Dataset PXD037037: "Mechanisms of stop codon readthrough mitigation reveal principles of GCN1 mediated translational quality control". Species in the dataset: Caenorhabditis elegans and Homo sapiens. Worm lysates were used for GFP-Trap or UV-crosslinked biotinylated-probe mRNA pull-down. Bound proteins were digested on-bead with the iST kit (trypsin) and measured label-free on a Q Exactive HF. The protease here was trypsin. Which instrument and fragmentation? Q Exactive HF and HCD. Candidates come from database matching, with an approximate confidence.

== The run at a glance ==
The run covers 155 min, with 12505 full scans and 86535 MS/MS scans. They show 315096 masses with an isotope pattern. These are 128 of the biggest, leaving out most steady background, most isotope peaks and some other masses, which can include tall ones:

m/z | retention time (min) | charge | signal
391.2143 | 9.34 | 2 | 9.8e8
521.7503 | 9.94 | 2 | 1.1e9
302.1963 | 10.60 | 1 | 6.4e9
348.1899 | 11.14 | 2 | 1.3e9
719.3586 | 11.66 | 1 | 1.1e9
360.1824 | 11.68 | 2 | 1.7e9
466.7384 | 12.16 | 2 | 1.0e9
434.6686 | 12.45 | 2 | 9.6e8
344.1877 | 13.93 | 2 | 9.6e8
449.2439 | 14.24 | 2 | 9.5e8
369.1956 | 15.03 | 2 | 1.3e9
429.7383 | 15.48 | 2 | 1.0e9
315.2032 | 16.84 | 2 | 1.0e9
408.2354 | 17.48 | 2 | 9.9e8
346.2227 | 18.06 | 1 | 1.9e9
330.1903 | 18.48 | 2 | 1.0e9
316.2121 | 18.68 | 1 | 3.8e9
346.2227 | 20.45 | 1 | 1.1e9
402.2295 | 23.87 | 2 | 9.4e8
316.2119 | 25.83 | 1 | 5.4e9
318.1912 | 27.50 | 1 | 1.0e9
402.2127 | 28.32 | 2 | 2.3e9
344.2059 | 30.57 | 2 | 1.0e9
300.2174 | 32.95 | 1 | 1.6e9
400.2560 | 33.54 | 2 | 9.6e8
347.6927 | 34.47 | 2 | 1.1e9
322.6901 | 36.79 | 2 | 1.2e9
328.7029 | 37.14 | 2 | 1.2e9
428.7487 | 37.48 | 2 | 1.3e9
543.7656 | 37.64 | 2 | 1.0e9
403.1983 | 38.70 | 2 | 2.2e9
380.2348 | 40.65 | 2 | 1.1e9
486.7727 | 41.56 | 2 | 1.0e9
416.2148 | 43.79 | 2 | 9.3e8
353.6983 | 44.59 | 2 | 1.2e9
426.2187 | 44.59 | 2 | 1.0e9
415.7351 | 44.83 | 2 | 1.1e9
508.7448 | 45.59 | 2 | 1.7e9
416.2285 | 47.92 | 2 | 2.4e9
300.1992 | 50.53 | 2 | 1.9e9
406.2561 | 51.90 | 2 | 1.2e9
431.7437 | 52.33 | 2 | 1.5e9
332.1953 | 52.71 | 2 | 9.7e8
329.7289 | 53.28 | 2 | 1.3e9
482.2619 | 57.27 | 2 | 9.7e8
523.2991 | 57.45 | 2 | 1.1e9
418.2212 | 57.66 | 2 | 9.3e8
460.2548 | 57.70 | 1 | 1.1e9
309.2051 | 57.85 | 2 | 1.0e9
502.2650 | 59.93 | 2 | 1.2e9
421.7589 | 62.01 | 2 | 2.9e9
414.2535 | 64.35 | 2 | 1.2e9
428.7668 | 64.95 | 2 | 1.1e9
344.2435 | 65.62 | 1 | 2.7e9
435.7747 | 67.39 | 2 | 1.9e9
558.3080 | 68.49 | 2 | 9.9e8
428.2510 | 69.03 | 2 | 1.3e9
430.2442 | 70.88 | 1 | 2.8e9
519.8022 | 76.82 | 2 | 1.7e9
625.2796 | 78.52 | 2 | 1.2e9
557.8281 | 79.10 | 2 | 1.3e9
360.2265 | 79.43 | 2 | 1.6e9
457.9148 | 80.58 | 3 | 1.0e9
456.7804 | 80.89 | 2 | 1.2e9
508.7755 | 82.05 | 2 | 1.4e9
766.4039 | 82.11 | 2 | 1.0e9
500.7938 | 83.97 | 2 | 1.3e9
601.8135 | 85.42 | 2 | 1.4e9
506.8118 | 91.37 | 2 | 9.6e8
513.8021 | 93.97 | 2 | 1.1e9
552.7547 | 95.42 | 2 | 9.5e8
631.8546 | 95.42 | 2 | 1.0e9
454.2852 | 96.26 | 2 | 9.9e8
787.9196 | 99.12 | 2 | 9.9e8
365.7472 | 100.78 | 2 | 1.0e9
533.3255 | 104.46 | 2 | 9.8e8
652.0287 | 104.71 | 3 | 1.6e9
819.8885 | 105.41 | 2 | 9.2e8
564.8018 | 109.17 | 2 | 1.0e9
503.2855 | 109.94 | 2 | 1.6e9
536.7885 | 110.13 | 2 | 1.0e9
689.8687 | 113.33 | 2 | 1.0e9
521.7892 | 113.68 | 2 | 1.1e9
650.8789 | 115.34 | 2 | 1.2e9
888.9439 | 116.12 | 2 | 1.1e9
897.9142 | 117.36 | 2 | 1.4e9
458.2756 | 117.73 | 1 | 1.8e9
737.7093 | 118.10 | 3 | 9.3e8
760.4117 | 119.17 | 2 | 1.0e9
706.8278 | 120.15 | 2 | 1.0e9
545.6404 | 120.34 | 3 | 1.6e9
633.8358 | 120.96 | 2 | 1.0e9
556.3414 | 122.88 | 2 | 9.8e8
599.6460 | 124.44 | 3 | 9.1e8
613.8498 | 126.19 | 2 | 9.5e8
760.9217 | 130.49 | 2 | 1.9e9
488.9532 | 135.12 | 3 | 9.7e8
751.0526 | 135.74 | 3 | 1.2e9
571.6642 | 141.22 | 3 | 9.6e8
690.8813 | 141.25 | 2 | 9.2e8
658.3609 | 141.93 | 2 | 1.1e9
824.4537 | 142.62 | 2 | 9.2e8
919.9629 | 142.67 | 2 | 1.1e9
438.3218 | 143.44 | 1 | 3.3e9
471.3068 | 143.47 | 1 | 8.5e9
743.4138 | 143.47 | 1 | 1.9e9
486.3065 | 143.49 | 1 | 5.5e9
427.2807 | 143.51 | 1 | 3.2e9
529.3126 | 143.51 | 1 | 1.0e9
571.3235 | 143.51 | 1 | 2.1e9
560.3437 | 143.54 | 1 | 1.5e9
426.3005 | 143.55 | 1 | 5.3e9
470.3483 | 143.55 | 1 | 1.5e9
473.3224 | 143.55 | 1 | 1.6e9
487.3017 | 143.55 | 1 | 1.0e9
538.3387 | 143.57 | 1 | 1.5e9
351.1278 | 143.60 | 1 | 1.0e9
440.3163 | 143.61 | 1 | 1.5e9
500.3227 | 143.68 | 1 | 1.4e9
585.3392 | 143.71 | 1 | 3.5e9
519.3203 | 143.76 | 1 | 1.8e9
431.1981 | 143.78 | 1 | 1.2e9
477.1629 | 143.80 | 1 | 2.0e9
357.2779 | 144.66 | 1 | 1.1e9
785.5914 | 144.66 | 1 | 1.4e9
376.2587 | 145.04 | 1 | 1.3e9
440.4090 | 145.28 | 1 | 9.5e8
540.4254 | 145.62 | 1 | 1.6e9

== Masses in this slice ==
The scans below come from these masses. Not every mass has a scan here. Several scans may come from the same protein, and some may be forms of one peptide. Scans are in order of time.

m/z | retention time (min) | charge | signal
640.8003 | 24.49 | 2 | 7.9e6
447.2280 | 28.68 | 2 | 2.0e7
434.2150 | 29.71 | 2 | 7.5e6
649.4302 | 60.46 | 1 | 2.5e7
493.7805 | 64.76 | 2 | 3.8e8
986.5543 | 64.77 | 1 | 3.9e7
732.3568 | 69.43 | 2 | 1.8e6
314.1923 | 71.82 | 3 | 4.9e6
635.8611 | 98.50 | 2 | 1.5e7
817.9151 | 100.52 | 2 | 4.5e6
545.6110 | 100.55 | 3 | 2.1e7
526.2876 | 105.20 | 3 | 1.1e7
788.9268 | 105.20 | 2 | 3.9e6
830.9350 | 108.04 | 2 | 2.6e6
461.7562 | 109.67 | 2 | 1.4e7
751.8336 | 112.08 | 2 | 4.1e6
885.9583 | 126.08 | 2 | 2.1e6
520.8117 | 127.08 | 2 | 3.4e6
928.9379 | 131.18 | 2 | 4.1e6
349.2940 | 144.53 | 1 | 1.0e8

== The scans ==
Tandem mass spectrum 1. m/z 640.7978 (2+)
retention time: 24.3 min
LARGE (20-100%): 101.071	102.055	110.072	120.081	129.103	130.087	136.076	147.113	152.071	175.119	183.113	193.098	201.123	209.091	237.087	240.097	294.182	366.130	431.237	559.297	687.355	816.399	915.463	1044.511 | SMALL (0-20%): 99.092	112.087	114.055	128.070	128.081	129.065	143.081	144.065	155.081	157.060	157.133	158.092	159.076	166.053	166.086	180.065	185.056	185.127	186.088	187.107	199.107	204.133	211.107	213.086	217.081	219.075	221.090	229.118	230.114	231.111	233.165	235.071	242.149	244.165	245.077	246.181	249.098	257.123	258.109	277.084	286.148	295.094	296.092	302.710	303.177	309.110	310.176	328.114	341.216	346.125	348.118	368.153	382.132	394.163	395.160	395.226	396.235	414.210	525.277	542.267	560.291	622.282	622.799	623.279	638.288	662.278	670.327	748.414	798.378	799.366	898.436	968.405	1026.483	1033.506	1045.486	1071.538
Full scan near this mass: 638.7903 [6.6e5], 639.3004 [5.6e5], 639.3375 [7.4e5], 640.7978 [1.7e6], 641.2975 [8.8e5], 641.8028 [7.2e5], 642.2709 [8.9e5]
Best match: unassigned

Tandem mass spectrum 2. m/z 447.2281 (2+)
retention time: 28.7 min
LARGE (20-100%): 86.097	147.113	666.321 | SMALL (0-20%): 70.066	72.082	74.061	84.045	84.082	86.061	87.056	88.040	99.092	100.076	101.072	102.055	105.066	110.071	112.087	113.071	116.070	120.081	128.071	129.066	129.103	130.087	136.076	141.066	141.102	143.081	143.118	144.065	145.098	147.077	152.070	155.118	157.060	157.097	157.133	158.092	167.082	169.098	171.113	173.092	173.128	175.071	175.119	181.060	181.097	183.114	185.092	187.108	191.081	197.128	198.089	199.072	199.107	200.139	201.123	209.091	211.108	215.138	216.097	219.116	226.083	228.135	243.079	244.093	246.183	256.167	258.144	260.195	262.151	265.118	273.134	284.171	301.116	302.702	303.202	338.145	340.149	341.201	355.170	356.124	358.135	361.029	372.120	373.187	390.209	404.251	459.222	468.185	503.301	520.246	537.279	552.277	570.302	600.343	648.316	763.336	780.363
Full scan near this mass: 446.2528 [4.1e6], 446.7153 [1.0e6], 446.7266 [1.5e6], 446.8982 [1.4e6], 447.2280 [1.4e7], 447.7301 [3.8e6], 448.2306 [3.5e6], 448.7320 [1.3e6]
Best match: LNEFQSR
How sure: near certain, 99%
Not ruled out: n/a
Peak assignments:
ion	m/z
imm(E-H2O)	84.045
imm(L/I)	86.097
imm(N)	87.056
imm(Q)	101.072
imm(E)	102.055
imm(R-NH3)	112.087
imm(F)	120.081
y(1)-NH3	158.092
y(1)	175.119
a(2)	200.139
b(2)-NH3	211.108
b(2)	228.135
y(2)	262.151
b(3)-NH3	340.149
y(3)-NH3	373.187
y(3)	390.209
y(4)	537.279
y(5)-H2O	648.316
y(5)	666.321
y(6)-NH3	763.336
y(6)	780.363

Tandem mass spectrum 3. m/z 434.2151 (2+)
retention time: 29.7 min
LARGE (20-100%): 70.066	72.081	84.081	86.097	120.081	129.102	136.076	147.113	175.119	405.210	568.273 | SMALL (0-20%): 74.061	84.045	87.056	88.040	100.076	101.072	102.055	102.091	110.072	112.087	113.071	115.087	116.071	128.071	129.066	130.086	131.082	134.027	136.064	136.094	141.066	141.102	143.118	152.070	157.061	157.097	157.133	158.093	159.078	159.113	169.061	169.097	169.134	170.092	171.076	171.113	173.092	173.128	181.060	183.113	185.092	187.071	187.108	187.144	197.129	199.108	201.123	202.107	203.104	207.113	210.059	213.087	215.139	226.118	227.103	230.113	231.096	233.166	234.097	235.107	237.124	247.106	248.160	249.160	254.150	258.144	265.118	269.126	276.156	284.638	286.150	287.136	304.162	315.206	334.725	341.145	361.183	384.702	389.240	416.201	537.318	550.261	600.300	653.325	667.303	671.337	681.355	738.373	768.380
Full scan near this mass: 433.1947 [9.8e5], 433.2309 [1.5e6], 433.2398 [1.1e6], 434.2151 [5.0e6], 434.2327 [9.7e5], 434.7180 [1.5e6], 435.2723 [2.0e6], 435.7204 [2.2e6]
Best match: EGLYTER
How sure: near certain, 99%
Not ruled out: n/a
Peak assignments:
ion	m/z
imm(T)	74.061
imm(E-H2O)	84.045
imm(L/I)	86.097
a(1)	102.055
imm(R-NH3)	112.087
imm(Y)	136.076
internal GL-CO	143.118
y(1)-NH3	158.093
a(2)	159.078
b(2)-H2O	169.061
internal GL	171.113
y(1)	175.119
b(2)	187.071
internal TE-CO	203.104
internal TE-H2O	213.087
internal TE	231.096
internal YT-CO	237.124
internal YT-H2O	247.106
internal YT	265.118
y(4) 2+	284.638
y(2)-H2O	286.150
y(2)-NH3	287.136
y(2)	304.162
y(6)-NH3 2+	361.183
y(3)	405.210
y(4)-H2O	550.261
y(4)	568.273
y(5)	681.355
y(6)	738.373

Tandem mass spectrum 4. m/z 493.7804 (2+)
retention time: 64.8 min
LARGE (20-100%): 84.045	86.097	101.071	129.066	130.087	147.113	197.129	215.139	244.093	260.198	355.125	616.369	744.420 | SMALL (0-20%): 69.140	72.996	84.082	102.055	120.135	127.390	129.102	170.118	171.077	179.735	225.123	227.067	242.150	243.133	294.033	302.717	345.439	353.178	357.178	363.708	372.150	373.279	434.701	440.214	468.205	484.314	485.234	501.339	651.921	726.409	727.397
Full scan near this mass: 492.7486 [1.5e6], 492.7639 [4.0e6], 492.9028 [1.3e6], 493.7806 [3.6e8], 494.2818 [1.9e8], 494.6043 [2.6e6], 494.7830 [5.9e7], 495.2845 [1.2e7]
Best match: QN(deam)QLELLK
How sure: very likely, 95%
Not ruled out: n/a
Peak assignments:
ion	m/z
imm(E-H2O)	84.045
imm(K-NH3)	84.082
imm(L/I)	86.097
a(1)	101.071
imm(E)	102.055
y(1)-H2O	129.102
y(1)-NH3	130.087
y(1)	147.113
internal LE-CO	215.139
internal LE-H2O	225.123
b(2)-NH3	227.067
internal QL	242.150
internal LE	243.133
b(2)	244.093
y(2)	260.198
b(3)-NH3	355.125
internal N(deam)QL	357.178
b(3)	372.150
y(3)	373.279
b(4)-NH3	468.205
y(4)-H2O	484.314
b(4)	485.234

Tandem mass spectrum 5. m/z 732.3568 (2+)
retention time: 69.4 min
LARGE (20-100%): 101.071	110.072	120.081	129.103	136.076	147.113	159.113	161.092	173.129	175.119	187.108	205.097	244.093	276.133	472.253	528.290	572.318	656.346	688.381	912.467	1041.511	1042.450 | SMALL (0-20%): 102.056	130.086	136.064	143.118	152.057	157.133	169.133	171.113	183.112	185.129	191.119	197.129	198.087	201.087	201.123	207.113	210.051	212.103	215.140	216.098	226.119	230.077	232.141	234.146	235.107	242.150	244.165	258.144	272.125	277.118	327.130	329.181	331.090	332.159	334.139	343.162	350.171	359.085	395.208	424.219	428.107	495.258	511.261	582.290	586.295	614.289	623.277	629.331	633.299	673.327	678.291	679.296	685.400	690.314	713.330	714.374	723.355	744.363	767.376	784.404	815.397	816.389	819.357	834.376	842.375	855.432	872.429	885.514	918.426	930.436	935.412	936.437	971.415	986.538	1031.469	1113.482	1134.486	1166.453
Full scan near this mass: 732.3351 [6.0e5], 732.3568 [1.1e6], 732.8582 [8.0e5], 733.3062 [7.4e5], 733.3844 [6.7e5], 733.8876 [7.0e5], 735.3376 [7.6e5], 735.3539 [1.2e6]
Best match: FGAFEGAQGAPGAQR
How sure: near certain, 99%
Not ruled out: n/a
Peak assignments:
ion	m/z
imm(Q)	101.071
imm(E)	102.056
imm(F)	120.081
y(1)	175.119
b(2)	205.097
internal GAP	226.119
b(3)	276.133
internal FEG	334.139
y(5)-NH3	511.261
y(5)	528.290
y(6)-NH3	582.290
y(7)	656.346
prec-H2O 2+	723.355
y(8)-NH3	767.376
y(8)	784.404
y(9)	855.432
y(10)	912.467
y(11)	1041.511
Likely co-fragmented peptide: SVYAAEEMSAGGYK/2 at m/z 731.83, with y(1) 147.113, b(2) 187.108, b(3) 350.171, y(4) 424.219, y(5) 495.258, y(7) 713.330, y(8) 842.375, y(9) 971.415, y(10) 1042.450, y(11) 1113.482

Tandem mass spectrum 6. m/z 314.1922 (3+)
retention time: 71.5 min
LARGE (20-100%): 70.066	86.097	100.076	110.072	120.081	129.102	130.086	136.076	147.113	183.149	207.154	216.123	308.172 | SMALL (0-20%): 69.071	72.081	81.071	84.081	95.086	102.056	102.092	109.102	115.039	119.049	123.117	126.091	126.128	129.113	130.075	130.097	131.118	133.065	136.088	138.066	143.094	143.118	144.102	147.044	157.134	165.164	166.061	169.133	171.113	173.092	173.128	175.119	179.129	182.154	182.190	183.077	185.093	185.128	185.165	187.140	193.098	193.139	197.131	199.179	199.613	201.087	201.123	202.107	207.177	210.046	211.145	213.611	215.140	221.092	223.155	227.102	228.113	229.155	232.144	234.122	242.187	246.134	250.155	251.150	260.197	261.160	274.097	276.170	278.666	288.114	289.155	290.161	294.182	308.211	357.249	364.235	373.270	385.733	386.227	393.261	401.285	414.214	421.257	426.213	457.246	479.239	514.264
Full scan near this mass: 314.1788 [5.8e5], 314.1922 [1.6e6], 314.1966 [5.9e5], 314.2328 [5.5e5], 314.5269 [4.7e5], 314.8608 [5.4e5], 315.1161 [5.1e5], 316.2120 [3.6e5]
Best match: GLHIYPIK
How sure: near certain, 99%
Not ruled out: n/a
Peak assignments:
ion	m/z
imm(P)	70.066
imm(K-NH3)	84.081
imm(L/I)	86.097
imm(H)	110.072
y(1)-H2O	129.102
y(1)-NH3	130.086
imm(Y)	136.076
a(2)	143.118
y(1)	147.113
b(2)	171.113
y(3) 2+	179.129
internal PI-CO	183.149
internal PI	211.145
internal LH-CO	223.155
y(2)-H2O	242.187
internal LH	251.150
y(2)	260.197
b(3)-H2O	290.161
b(3)	308.172
y(3)	357.249
internal LHI	364.235
y(6) 2+	385.733
a(4)	393.261
internal HIY	414.214
b(4)	421.257

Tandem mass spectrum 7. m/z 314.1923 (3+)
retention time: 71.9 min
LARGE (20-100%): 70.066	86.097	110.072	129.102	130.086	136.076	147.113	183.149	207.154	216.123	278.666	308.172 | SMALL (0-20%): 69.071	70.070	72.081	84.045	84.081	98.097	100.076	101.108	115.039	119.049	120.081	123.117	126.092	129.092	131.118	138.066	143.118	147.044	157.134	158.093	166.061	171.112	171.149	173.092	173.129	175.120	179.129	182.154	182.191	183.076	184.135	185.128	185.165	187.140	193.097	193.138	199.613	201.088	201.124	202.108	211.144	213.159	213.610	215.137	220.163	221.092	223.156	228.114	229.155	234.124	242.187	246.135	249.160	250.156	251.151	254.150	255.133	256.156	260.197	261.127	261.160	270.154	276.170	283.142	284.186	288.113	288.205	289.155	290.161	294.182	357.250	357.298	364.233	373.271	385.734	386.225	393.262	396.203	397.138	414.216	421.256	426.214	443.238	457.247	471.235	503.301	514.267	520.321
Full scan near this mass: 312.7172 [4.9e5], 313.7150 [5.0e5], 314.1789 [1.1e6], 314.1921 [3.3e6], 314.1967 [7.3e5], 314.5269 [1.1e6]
Same precursor as scan 6 and at about the same time. Shared peaks include that scan's b(2), b(3), b(4), y(1), y(2), y(3), y(3) 2+ and y(6) 2+.
Best match: GLHIYPIK
How sure: near certain, 99%
Not ruled out: n/a
Peak assignments:
ion	m/z
imm(P)	70.066
imm(K-NH3)	84.081
imm(L/I)	86.097
imm(K)	101.108
imm(H)	110.072
y(1)-H2O	129.102
y(1)-NH3	130.086
imm(Y)	136.076
a(2)	143.118
y(1)	147.113
b(2)	171.112
y(3) 2+	179.129
internal PI-CO	183.149
internal PI	211.144
internal LH-CO	223.156
y(2)-H2O	242.187
internal LH	251.151
y(2)	260.197
b(3)-H2O	290.161
b(3)	308.172
y(3)	357.250
internal LHI	364.233
y(6) 2+	385.734
a(4)	393.262
internal HIY	414.216
b(4)	421.256

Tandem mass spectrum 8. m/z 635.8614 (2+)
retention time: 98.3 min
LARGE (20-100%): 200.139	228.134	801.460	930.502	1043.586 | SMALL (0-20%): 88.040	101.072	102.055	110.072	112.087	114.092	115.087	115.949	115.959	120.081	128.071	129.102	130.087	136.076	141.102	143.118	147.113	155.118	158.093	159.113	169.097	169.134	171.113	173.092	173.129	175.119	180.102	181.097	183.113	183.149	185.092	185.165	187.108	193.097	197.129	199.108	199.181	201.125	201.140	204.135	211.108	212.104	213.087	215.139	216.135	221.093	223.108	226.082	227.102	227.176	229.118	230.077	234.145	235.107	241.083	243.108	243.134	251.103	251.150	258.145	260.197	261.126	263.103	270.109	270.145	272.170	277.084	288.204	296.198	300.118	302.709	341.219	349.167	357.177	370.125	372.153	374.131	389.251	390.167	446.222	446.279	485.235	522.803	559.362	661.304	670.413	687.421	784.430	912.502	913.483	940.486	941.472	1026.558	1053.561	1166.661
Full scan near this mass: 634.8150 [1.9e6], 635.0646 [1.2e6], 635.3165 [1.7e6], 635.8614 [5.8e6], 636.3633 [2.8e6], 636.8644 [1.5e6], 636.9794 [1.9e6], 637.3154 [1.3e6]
Best match: NILENQIGTIR
How sure: near certain, 99%
Not ruled out: n/a
Peak assignments:
ion	m/z
imm(Q)	101.072
imm(E)	102.055
imm(R-NH3)	112.087
internal IG-CO	143.118
y(1)-NH3	158.093
internal IG	171.113
y(1)	175.119
internal TI-H2O	197.129
internal IL-CO	199.181
a(2)	200.139
b(2)-NH3	211.108
internal TI	215.139
internal IL	227.176
b(2)	228.134
internal NQ	243.108
internal LE	243.134
y(2)	288.204
b(3)	341.219
internal LEN	357.177
internal ENQ	372.153
y(3)	389.251
internal LENQ	485.235
y(5)	559.362
y(6)	687.421
y(7)-NH3	784.430
y(7)	801.460
y(8)-NH3	913.483
y(8)	930.502
y(9)-NH3	1026.558
y(9)	1043.586

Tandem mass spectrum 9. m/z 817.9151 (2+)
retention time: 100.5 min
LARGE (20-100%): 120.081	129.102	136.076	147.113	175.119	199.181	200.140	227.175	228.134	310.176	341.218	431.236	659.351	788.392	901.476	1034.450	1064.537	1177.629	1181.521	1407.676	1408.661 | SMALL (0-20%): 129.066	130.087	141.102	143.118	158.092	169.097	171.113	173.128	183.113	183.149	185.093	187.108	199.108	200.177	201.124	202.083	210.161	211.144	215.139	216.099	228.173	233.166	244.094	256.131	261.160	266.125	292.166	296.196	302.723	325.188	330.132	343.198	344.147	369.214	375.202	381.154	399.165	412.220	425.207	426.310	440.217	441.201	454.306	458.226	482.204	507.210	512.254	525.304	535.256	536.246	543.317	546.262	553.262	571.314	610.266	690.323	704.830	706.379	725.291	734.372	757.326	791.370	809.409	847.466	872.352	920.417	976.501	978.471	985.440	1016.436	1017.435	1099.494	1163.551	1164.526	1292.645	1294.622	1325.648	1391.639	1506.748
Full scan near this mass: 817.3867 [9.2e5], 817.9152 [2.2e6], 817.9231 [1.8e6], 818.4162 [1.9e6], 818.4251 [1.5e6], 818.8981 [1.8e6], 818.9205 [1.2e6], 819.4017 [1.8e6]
Best match: LINLFNETHQDYK
How sure: near certain, 99%
Not ruled out: n/a
Peak assignments:
ion	m/z
imm(F)	120.081
y(1)-H2O	129.102
y(1)-NH3	130.087
imm(Y)	136.076
y(1)	147.113
a(2)	199.181
internal IN-CO	200.140
internal NE-CO	216.099
b(2)	227.175
internal IN	228.134
internal LF-CO	233.166
internal NE	244.094
internal LF	261.160
internal HQ	266.125
y(2)-H2O	292.166
y(2)	310.176
b(3)	341.218
internal NLF	375.202
internal HQD	381.154
y(3)	425.207
a(4)	426.310
b(4)	454.306
y(4)-H2O	535.256
y(4)	553.262
y(5)	690.323
y(11) 2+	704.830
y(6)	791.370
prec-NH3 2+	809.409
y(7)	920.417
y(8)-H2O	1016.436
y(8)-NH3	1017.435
y(8)	1034.450
y(9)	1181.521
y(10)	1294.622
b(11)	1325.648
y(11)-NH3	1391.639
y(11)	1408.661

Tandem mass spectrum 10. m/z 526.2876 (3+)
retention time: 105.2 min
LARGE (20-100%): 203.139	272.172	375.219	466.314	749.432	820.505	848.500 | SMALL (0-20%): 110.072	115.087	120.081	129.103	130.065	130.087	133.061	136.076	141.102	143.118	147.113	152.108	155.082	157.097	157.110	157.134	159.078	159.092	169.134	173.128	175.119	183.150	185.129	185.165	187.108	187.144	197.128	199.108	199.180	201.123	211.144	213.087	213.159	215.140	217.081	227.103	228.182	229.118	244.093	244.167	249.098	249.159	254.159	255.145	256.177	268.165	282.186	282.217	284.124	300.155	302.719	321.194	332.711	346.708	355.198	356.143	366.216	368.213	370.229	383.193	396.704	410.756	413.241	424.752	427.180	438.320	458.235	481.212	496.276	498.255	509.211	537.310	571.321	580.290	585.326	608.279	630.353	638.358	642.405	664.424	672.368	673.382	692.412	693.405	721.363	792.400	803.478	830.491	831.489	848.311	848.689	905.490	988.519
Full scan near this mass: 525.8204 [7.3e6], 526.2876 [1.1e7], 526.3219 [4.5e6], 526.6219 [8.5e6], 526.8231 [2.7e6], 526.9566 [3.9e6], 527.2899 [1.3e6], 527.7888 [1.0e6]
Best match: DQQHVLALTIADPR
How sure: near certain, 99%
Not ruled out: n/a
Peak assignments:
ion	m/z
imm(H)	110.072
y(1)-H2O	157.110
y(1)	175.119
b(2)	244.093
y(2)-H2O	254.159
y(2)-NH3	255.145
y(2)	272.172
b(7) 2+	396.704
y(4)	458.235
b(4)	509.211
y(5)	571.321
b(5)	608.279
y(6)	672.368
b(6)	721.363
b(7)	792.400
b(8)	905.490
b(9)-H2O	988.519

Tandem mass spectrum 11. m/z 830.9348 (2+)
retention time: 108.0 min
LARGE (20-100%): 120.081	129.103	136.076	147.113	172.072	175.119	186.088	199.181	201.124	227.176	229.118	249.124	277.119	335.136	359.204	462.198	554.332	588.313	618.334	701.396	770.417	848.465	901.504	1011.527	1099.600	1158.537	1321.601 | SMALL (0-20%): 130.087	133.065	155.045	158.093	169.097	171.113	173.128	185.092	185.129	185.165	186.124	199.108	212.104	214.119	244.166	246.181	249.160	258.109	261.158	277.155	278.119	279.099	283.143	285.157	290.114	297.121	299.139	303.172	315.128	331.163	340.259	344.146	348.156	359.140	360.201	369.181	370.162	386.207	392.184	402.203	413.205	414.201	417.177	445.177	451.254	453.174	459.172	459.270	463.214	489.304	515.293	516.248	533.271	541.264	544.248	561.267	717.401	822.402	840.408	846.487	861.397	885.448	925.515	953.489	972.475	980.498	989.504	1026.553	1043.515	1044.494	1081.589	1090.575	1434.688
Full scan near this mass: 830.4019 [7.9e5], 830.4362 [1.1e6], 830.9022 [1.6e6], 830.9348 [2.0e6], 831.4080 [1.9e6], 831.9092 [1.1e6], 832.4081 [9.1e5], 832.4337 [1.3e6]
Best match: FEANVPTPSVEQTLK via the M+1 peak
How sure: near certain, 99%
Not ruled out: n/a
Peak assignments:
ion	m/z
imm(F)	120.081
y(1)-H2O	129.103
y(1)-NH3	130.087
y(1)	147.113
a(2)	249.124
b(2)	277.119
internal ANV	285.157
internal EAN-H2O	297.121
internal EAN	315.128
b(3)	348.156
internal PSVE	413.205
internal EANV	414.201
b(4)-NH3	445.177
y(8) 2+	451.254
b(4)	462.198
y(4)	489.304
a(5)	533.271
internal PSVEQ	541.264
b(5)	561.267
y(8)	901.504
y(10)-H2O	1081.589
y(10)	1099.600

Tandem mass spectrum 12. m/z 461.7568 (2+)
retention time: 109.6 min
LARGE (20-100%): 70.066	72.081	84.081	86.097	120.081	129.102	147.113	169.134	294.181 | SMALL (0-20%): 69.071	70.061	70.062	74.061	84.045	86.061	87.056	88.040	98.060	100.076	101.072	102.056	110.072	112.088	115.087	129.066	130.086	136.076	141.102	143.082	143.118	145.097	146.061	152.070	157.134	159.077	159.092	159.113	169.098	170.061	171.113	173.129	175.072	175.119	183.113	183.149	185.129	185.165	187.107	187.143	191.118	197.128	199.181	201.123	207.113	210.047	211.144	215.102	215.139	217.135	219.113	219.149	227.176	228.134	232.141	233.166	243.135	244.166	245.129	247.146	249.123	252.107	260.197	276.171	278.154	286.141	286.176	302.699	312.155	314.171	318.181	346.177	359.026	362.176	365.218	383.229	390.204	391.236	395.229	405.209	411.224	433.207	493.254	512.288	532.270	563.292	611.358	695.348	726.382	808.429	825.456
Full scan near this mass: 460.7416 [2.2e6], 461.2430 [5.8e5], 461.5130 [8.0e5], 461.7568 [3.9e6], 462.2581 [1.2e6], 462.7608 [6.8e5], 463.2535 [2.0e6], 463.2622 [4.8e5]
Best match: PVDVFAFK
How sure: near certain, 99%
Not ruled out: n/a
Peak assignments:
ion	m/z
imm(P)	70.066
imm(V)	72.081
imm(K-NH3)	84.081
imm(D)	88.040
imm(F)	120.081
y(1)-H2O	129.102
y(1)-NH3	130.086
y(1)	147.113
a(2)	169.134
internal VD-CO	187.107
internal FA-CO	191.118
b(2)	197.128
internal VD	215.102
internal FA	219.113
internal VF-CO	219.149
internal VF	247.146
y(2)-H2O	276.171
y(2)	294.181
b(3)	312.155
internal VDV	314.171
internal VFA	318.181
y(3)	365.218
a(4)	383.229
b(4)	411.224
internal DVFA	433.207
y(4)	512.288
y(5)	611.358
y(6)	726.382
y(7)-NH3	808.429
y(7)	825.456

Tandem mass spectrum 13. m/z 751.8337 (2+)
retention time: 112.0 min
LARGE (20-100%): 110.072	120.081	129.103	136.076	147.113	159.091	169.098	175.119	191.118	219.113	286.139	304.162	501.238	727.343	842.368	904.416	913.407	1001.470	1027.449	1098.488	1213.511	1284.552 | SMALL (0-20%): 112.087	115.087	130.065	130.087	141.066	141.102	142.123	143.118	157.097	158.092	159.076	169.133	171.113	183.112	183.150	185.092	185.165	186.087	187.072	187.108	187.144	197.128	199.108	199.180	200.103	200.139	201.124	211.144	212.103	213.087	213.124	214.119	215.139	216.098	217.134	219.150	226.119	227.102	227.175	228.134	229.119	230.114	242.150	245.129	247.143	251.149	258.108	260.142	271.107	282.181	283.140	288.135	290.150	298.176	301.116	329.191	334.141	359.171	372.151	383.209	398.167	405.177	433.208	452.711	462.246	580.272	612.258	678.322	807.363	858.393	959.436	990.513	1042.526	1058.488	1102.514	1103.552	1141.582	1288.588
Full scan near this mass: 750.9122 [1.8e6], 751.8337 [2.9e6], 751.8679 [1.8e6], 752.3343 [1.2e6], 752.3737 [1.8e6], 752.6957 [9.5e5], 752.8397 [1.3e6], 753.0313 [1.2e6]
Best match: AFADANADFFEER
How sure: near certain, 99%
Not ruled out: n/a
Peak assignments:
ion	m/z
imm(R-NH3)	112.087
imm(F)	120.081
y(1)-NH3	158.092
y(1)	175.119
a(2)	191.118
b(2)	219.113
internal ADA	258.108
b(3)	290.150
internal DAN	301.116
y(2)	304.162
internal FAD	334.141
internal ADAN	372.151
b(4)	405.177
y(3)	433.208
y(4)	580.272
y(5)	727.343
y(6)	842.368
y(7)	913.407
y(8)	1027.449
y(9)	1098.488
y(10)	1213.511
y(11)	1284.552

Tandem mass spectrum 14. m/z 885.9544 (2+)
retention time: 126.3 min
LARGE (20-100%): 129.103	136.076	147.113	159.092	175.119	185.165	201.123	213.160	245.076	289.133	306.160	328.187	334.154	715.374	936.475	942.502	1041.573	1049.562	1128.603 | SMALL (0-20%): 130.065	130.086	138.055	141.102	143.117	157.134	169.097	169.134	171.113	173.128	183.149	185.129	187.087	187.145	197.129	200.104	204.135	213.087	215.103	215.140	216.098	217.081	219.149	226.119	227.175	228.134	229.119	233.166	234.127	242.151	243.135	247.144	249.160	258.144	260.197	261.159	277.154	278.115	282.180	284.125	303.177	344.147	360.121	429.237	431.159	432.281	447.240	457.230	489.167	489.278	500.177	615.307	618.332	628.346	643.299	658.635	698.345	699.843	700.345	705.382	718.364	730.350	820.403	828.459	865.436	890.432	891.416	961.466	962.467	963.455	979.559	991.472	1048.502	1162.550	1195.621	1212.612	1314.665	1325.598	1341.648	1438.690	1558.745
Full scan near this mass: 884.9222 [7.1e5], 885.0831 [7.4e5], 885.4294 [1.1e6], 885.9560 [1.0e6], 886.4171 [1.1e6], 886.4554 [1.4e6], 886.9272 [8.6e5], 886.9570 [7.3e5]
Best match: IVDEWSVNIPESVQR
How sure: near certain, 99%
Not ruled out: n/a
Peak assignments:
ion	m/z
imm(W)	159.092
y(1)	175.119
a(2)	185.165
b(2)	213.160
y(2)	303.177
b(3)	328.187
internal VDE	344.147
a(4)	429.237
internal DEW	431.159
b(4)	457.230
y(4)	489.278
y(6)-NH3	698.345
y(6)	715.374
y(14)-H2O 2+	820.403
y(7)	828.459
y(8)	942.502
y(9)	1041.573
y(10)	1128.603
y(13)	1558.745

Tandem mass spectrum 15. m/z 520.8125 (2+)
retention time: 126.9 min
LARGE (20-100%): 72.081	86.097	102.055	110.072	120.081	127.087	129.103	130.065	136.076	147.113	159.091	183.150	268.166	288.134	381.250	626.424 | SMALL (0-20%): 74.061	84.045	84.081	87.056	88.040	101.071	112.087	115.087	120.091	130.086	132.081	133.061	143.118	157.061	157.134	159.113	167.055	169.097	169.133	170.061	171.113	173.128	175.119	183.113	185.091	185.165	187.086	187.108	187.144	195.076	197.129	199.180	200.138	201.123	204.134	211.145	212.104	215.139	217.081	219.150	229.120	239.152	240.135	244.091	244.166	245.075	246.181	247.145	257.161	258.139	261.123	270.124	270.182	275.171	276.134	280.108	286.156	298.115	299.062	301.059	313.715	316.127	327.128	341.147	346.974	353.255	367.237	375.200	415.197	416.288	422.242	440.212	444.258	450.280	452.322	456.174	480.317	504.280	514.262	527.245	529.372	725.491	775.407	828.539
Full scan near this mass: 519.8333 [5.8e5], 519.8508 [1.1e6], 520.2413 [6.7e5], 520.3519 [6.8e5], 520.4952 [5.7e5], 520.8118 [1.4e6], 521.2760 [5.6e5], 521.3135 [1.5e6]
Best match: EWVPIGIVK
How sure: near certain, 99%
Not ruled out: n/a
Peak assignments:
ion	m/z
imm(V)	72.081
imm(E-H2O)	84.045
imm(K-NH3)	84.081
imm(L/I)	86.097
a(1)	102.055
y(1)-H2O	129.103
y(1)-NH3	130.086
y(1)	147.113
imm(W)	159.091
y(2)	246.181
internal PIG	268.166
internal GIV	270.182
a(2)	288.134
b(2)-H2O	298.115
y(6) 2+	313.715
b(2)	316.127
internal VPIG	367.237
internal PIGI	381.250
b(3)	415.197
y(4)	416.288
internal PIGIV	480.317
y(5)	529.372
y(6)	626.424
y(7)	725.491

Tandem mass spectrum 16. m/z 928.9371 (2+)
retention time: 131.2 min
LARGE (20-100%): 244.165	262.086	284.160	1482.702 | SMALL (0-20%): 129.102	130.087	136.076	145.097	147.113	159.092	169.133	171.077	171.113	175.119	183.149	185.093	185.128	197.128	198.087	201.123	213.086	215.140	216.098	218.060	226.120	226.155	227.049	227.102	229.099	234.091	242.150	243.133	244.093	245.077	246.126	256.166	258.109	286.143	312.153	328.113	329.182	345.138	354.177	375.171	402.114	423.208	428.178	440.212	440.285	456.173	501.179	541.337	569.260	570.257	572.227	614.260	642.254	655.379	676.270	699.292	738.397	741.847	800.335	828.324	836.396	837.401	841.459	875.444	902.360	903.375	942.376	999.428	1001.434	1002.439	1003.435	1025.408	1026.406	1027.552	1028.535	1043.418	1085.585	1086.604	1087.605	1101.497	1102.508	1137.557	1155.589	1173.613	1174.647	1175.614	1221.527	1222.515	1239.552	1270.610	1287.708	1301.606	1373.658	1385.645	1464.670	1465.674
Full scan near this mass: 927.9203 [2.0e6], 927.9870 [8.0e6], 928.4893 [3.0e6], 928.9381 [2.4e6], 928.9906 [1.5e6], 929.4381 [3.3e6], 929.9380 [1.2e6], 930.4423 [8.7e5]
Best match: TC(cam)IPDDQWWNTPVPK
How sure: near certain, 99%
Not ruled out: n/a
Peak assignments:
ion	m/z
y(1)-H2O	129.102
y(1)-NH3	130.087
y(1)	147.113
imm(W)	159.092
internal PV-CO	169.133
internal PD-CO	185.093
internal PV	197.128
internal NT-H2O	198.087
internal PD	213.086
internal NT	216.098
y(2)-H2O	226.155
a(2)	234.091
internal DQ	244.093
y(2)	244.165
b(2)	262.086
internal PDD	328.113
b(3)	375.171
y(4)	440.285
internal PDDQ	456.173
y(5)	541.337
internal PDDQW	642.254
y(6)	655.379
y(12) 2+	741.847
y(7)	841.459
y(8)	1027.552
y(9)	1155.589
y(10)	1270.610
y(11)	1385.645
y(12)-H2O	1464.670
y(12)-NH3	1465.674
y(12)	1482.702

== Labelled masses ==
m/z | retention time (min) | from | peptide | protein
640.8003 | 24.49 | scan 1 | unlabelled | -
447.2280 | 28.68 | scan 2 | LNEFQSR | syx-2
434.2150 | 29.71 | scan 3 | EGLYTER | MOSC domain-containing protein (P91321)
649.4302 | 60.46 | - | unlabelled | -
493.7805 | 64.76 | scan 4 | QN(deam)QLELLK | syx-2
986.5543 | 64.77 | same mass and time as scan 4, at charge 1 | QN(deam)QLELLK | syx-2
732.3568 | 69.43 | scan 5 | FGAFEGAQGAPGAQR | ego-2
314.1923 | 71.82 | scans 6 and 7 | GLHIYPIK | MOSC domain-containing protein (P91321)
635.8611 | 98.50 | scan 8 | NILENQIGTIR | syx-2
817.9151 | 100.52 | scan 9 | LINLFNETHQDYK | syx-2
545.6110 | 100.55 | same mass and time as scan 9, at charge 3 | LINLFNETHQDYK | syx-2
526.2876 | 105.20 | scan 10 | DQQHVLALTIADPR | syx-2
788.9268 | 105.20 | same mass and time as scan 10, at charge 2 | DQQHVLALTIADPR | syx-2
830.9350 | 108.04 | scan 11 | FEANVPTPSVEQTLK via the M+1 peak | ego-2
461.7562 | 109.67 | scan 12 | PVDVFAFK | MOSC domain-containing protein (P91321)
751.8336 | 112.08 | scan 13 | AFADANADFFEER | ego-2
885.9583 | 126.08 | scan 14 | IVDEWSVNIPESVQR | ego-2
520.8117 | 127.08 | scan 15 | EWVPIGIVK | MOSC domain-containing protein (P91321)
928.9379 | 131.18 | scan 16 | TC(cam)IPDDQWWNTPVPK | MOSC domain-containing protein (P91321)
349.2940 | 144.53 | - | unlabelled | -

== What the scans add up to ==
- Scans 2, 4, 8, 9 and 10: 5 peptides of Putative syntaxin-2 (syx-2, Q20574). These scans cover residues 5-11, 57-70, 73-83, 117-124 and 130-142 of its 299 residues.
- Scans 3, 6, 7, 12, 15 and 16: 5 peptides of MOSC domain-containing protein (CELE_F53E10.1, P91321). These scans cover residues 38-54, 58-65 and 175-196 of its 339 residues.
- Scans 5, 11, 13 and 14: 4 peptides of BRO1 domain-containing protein (ego-2, H8ESG1). These scans cover residues 60-74, 235-249, 651-663 and 838-852 of its 1494 residues.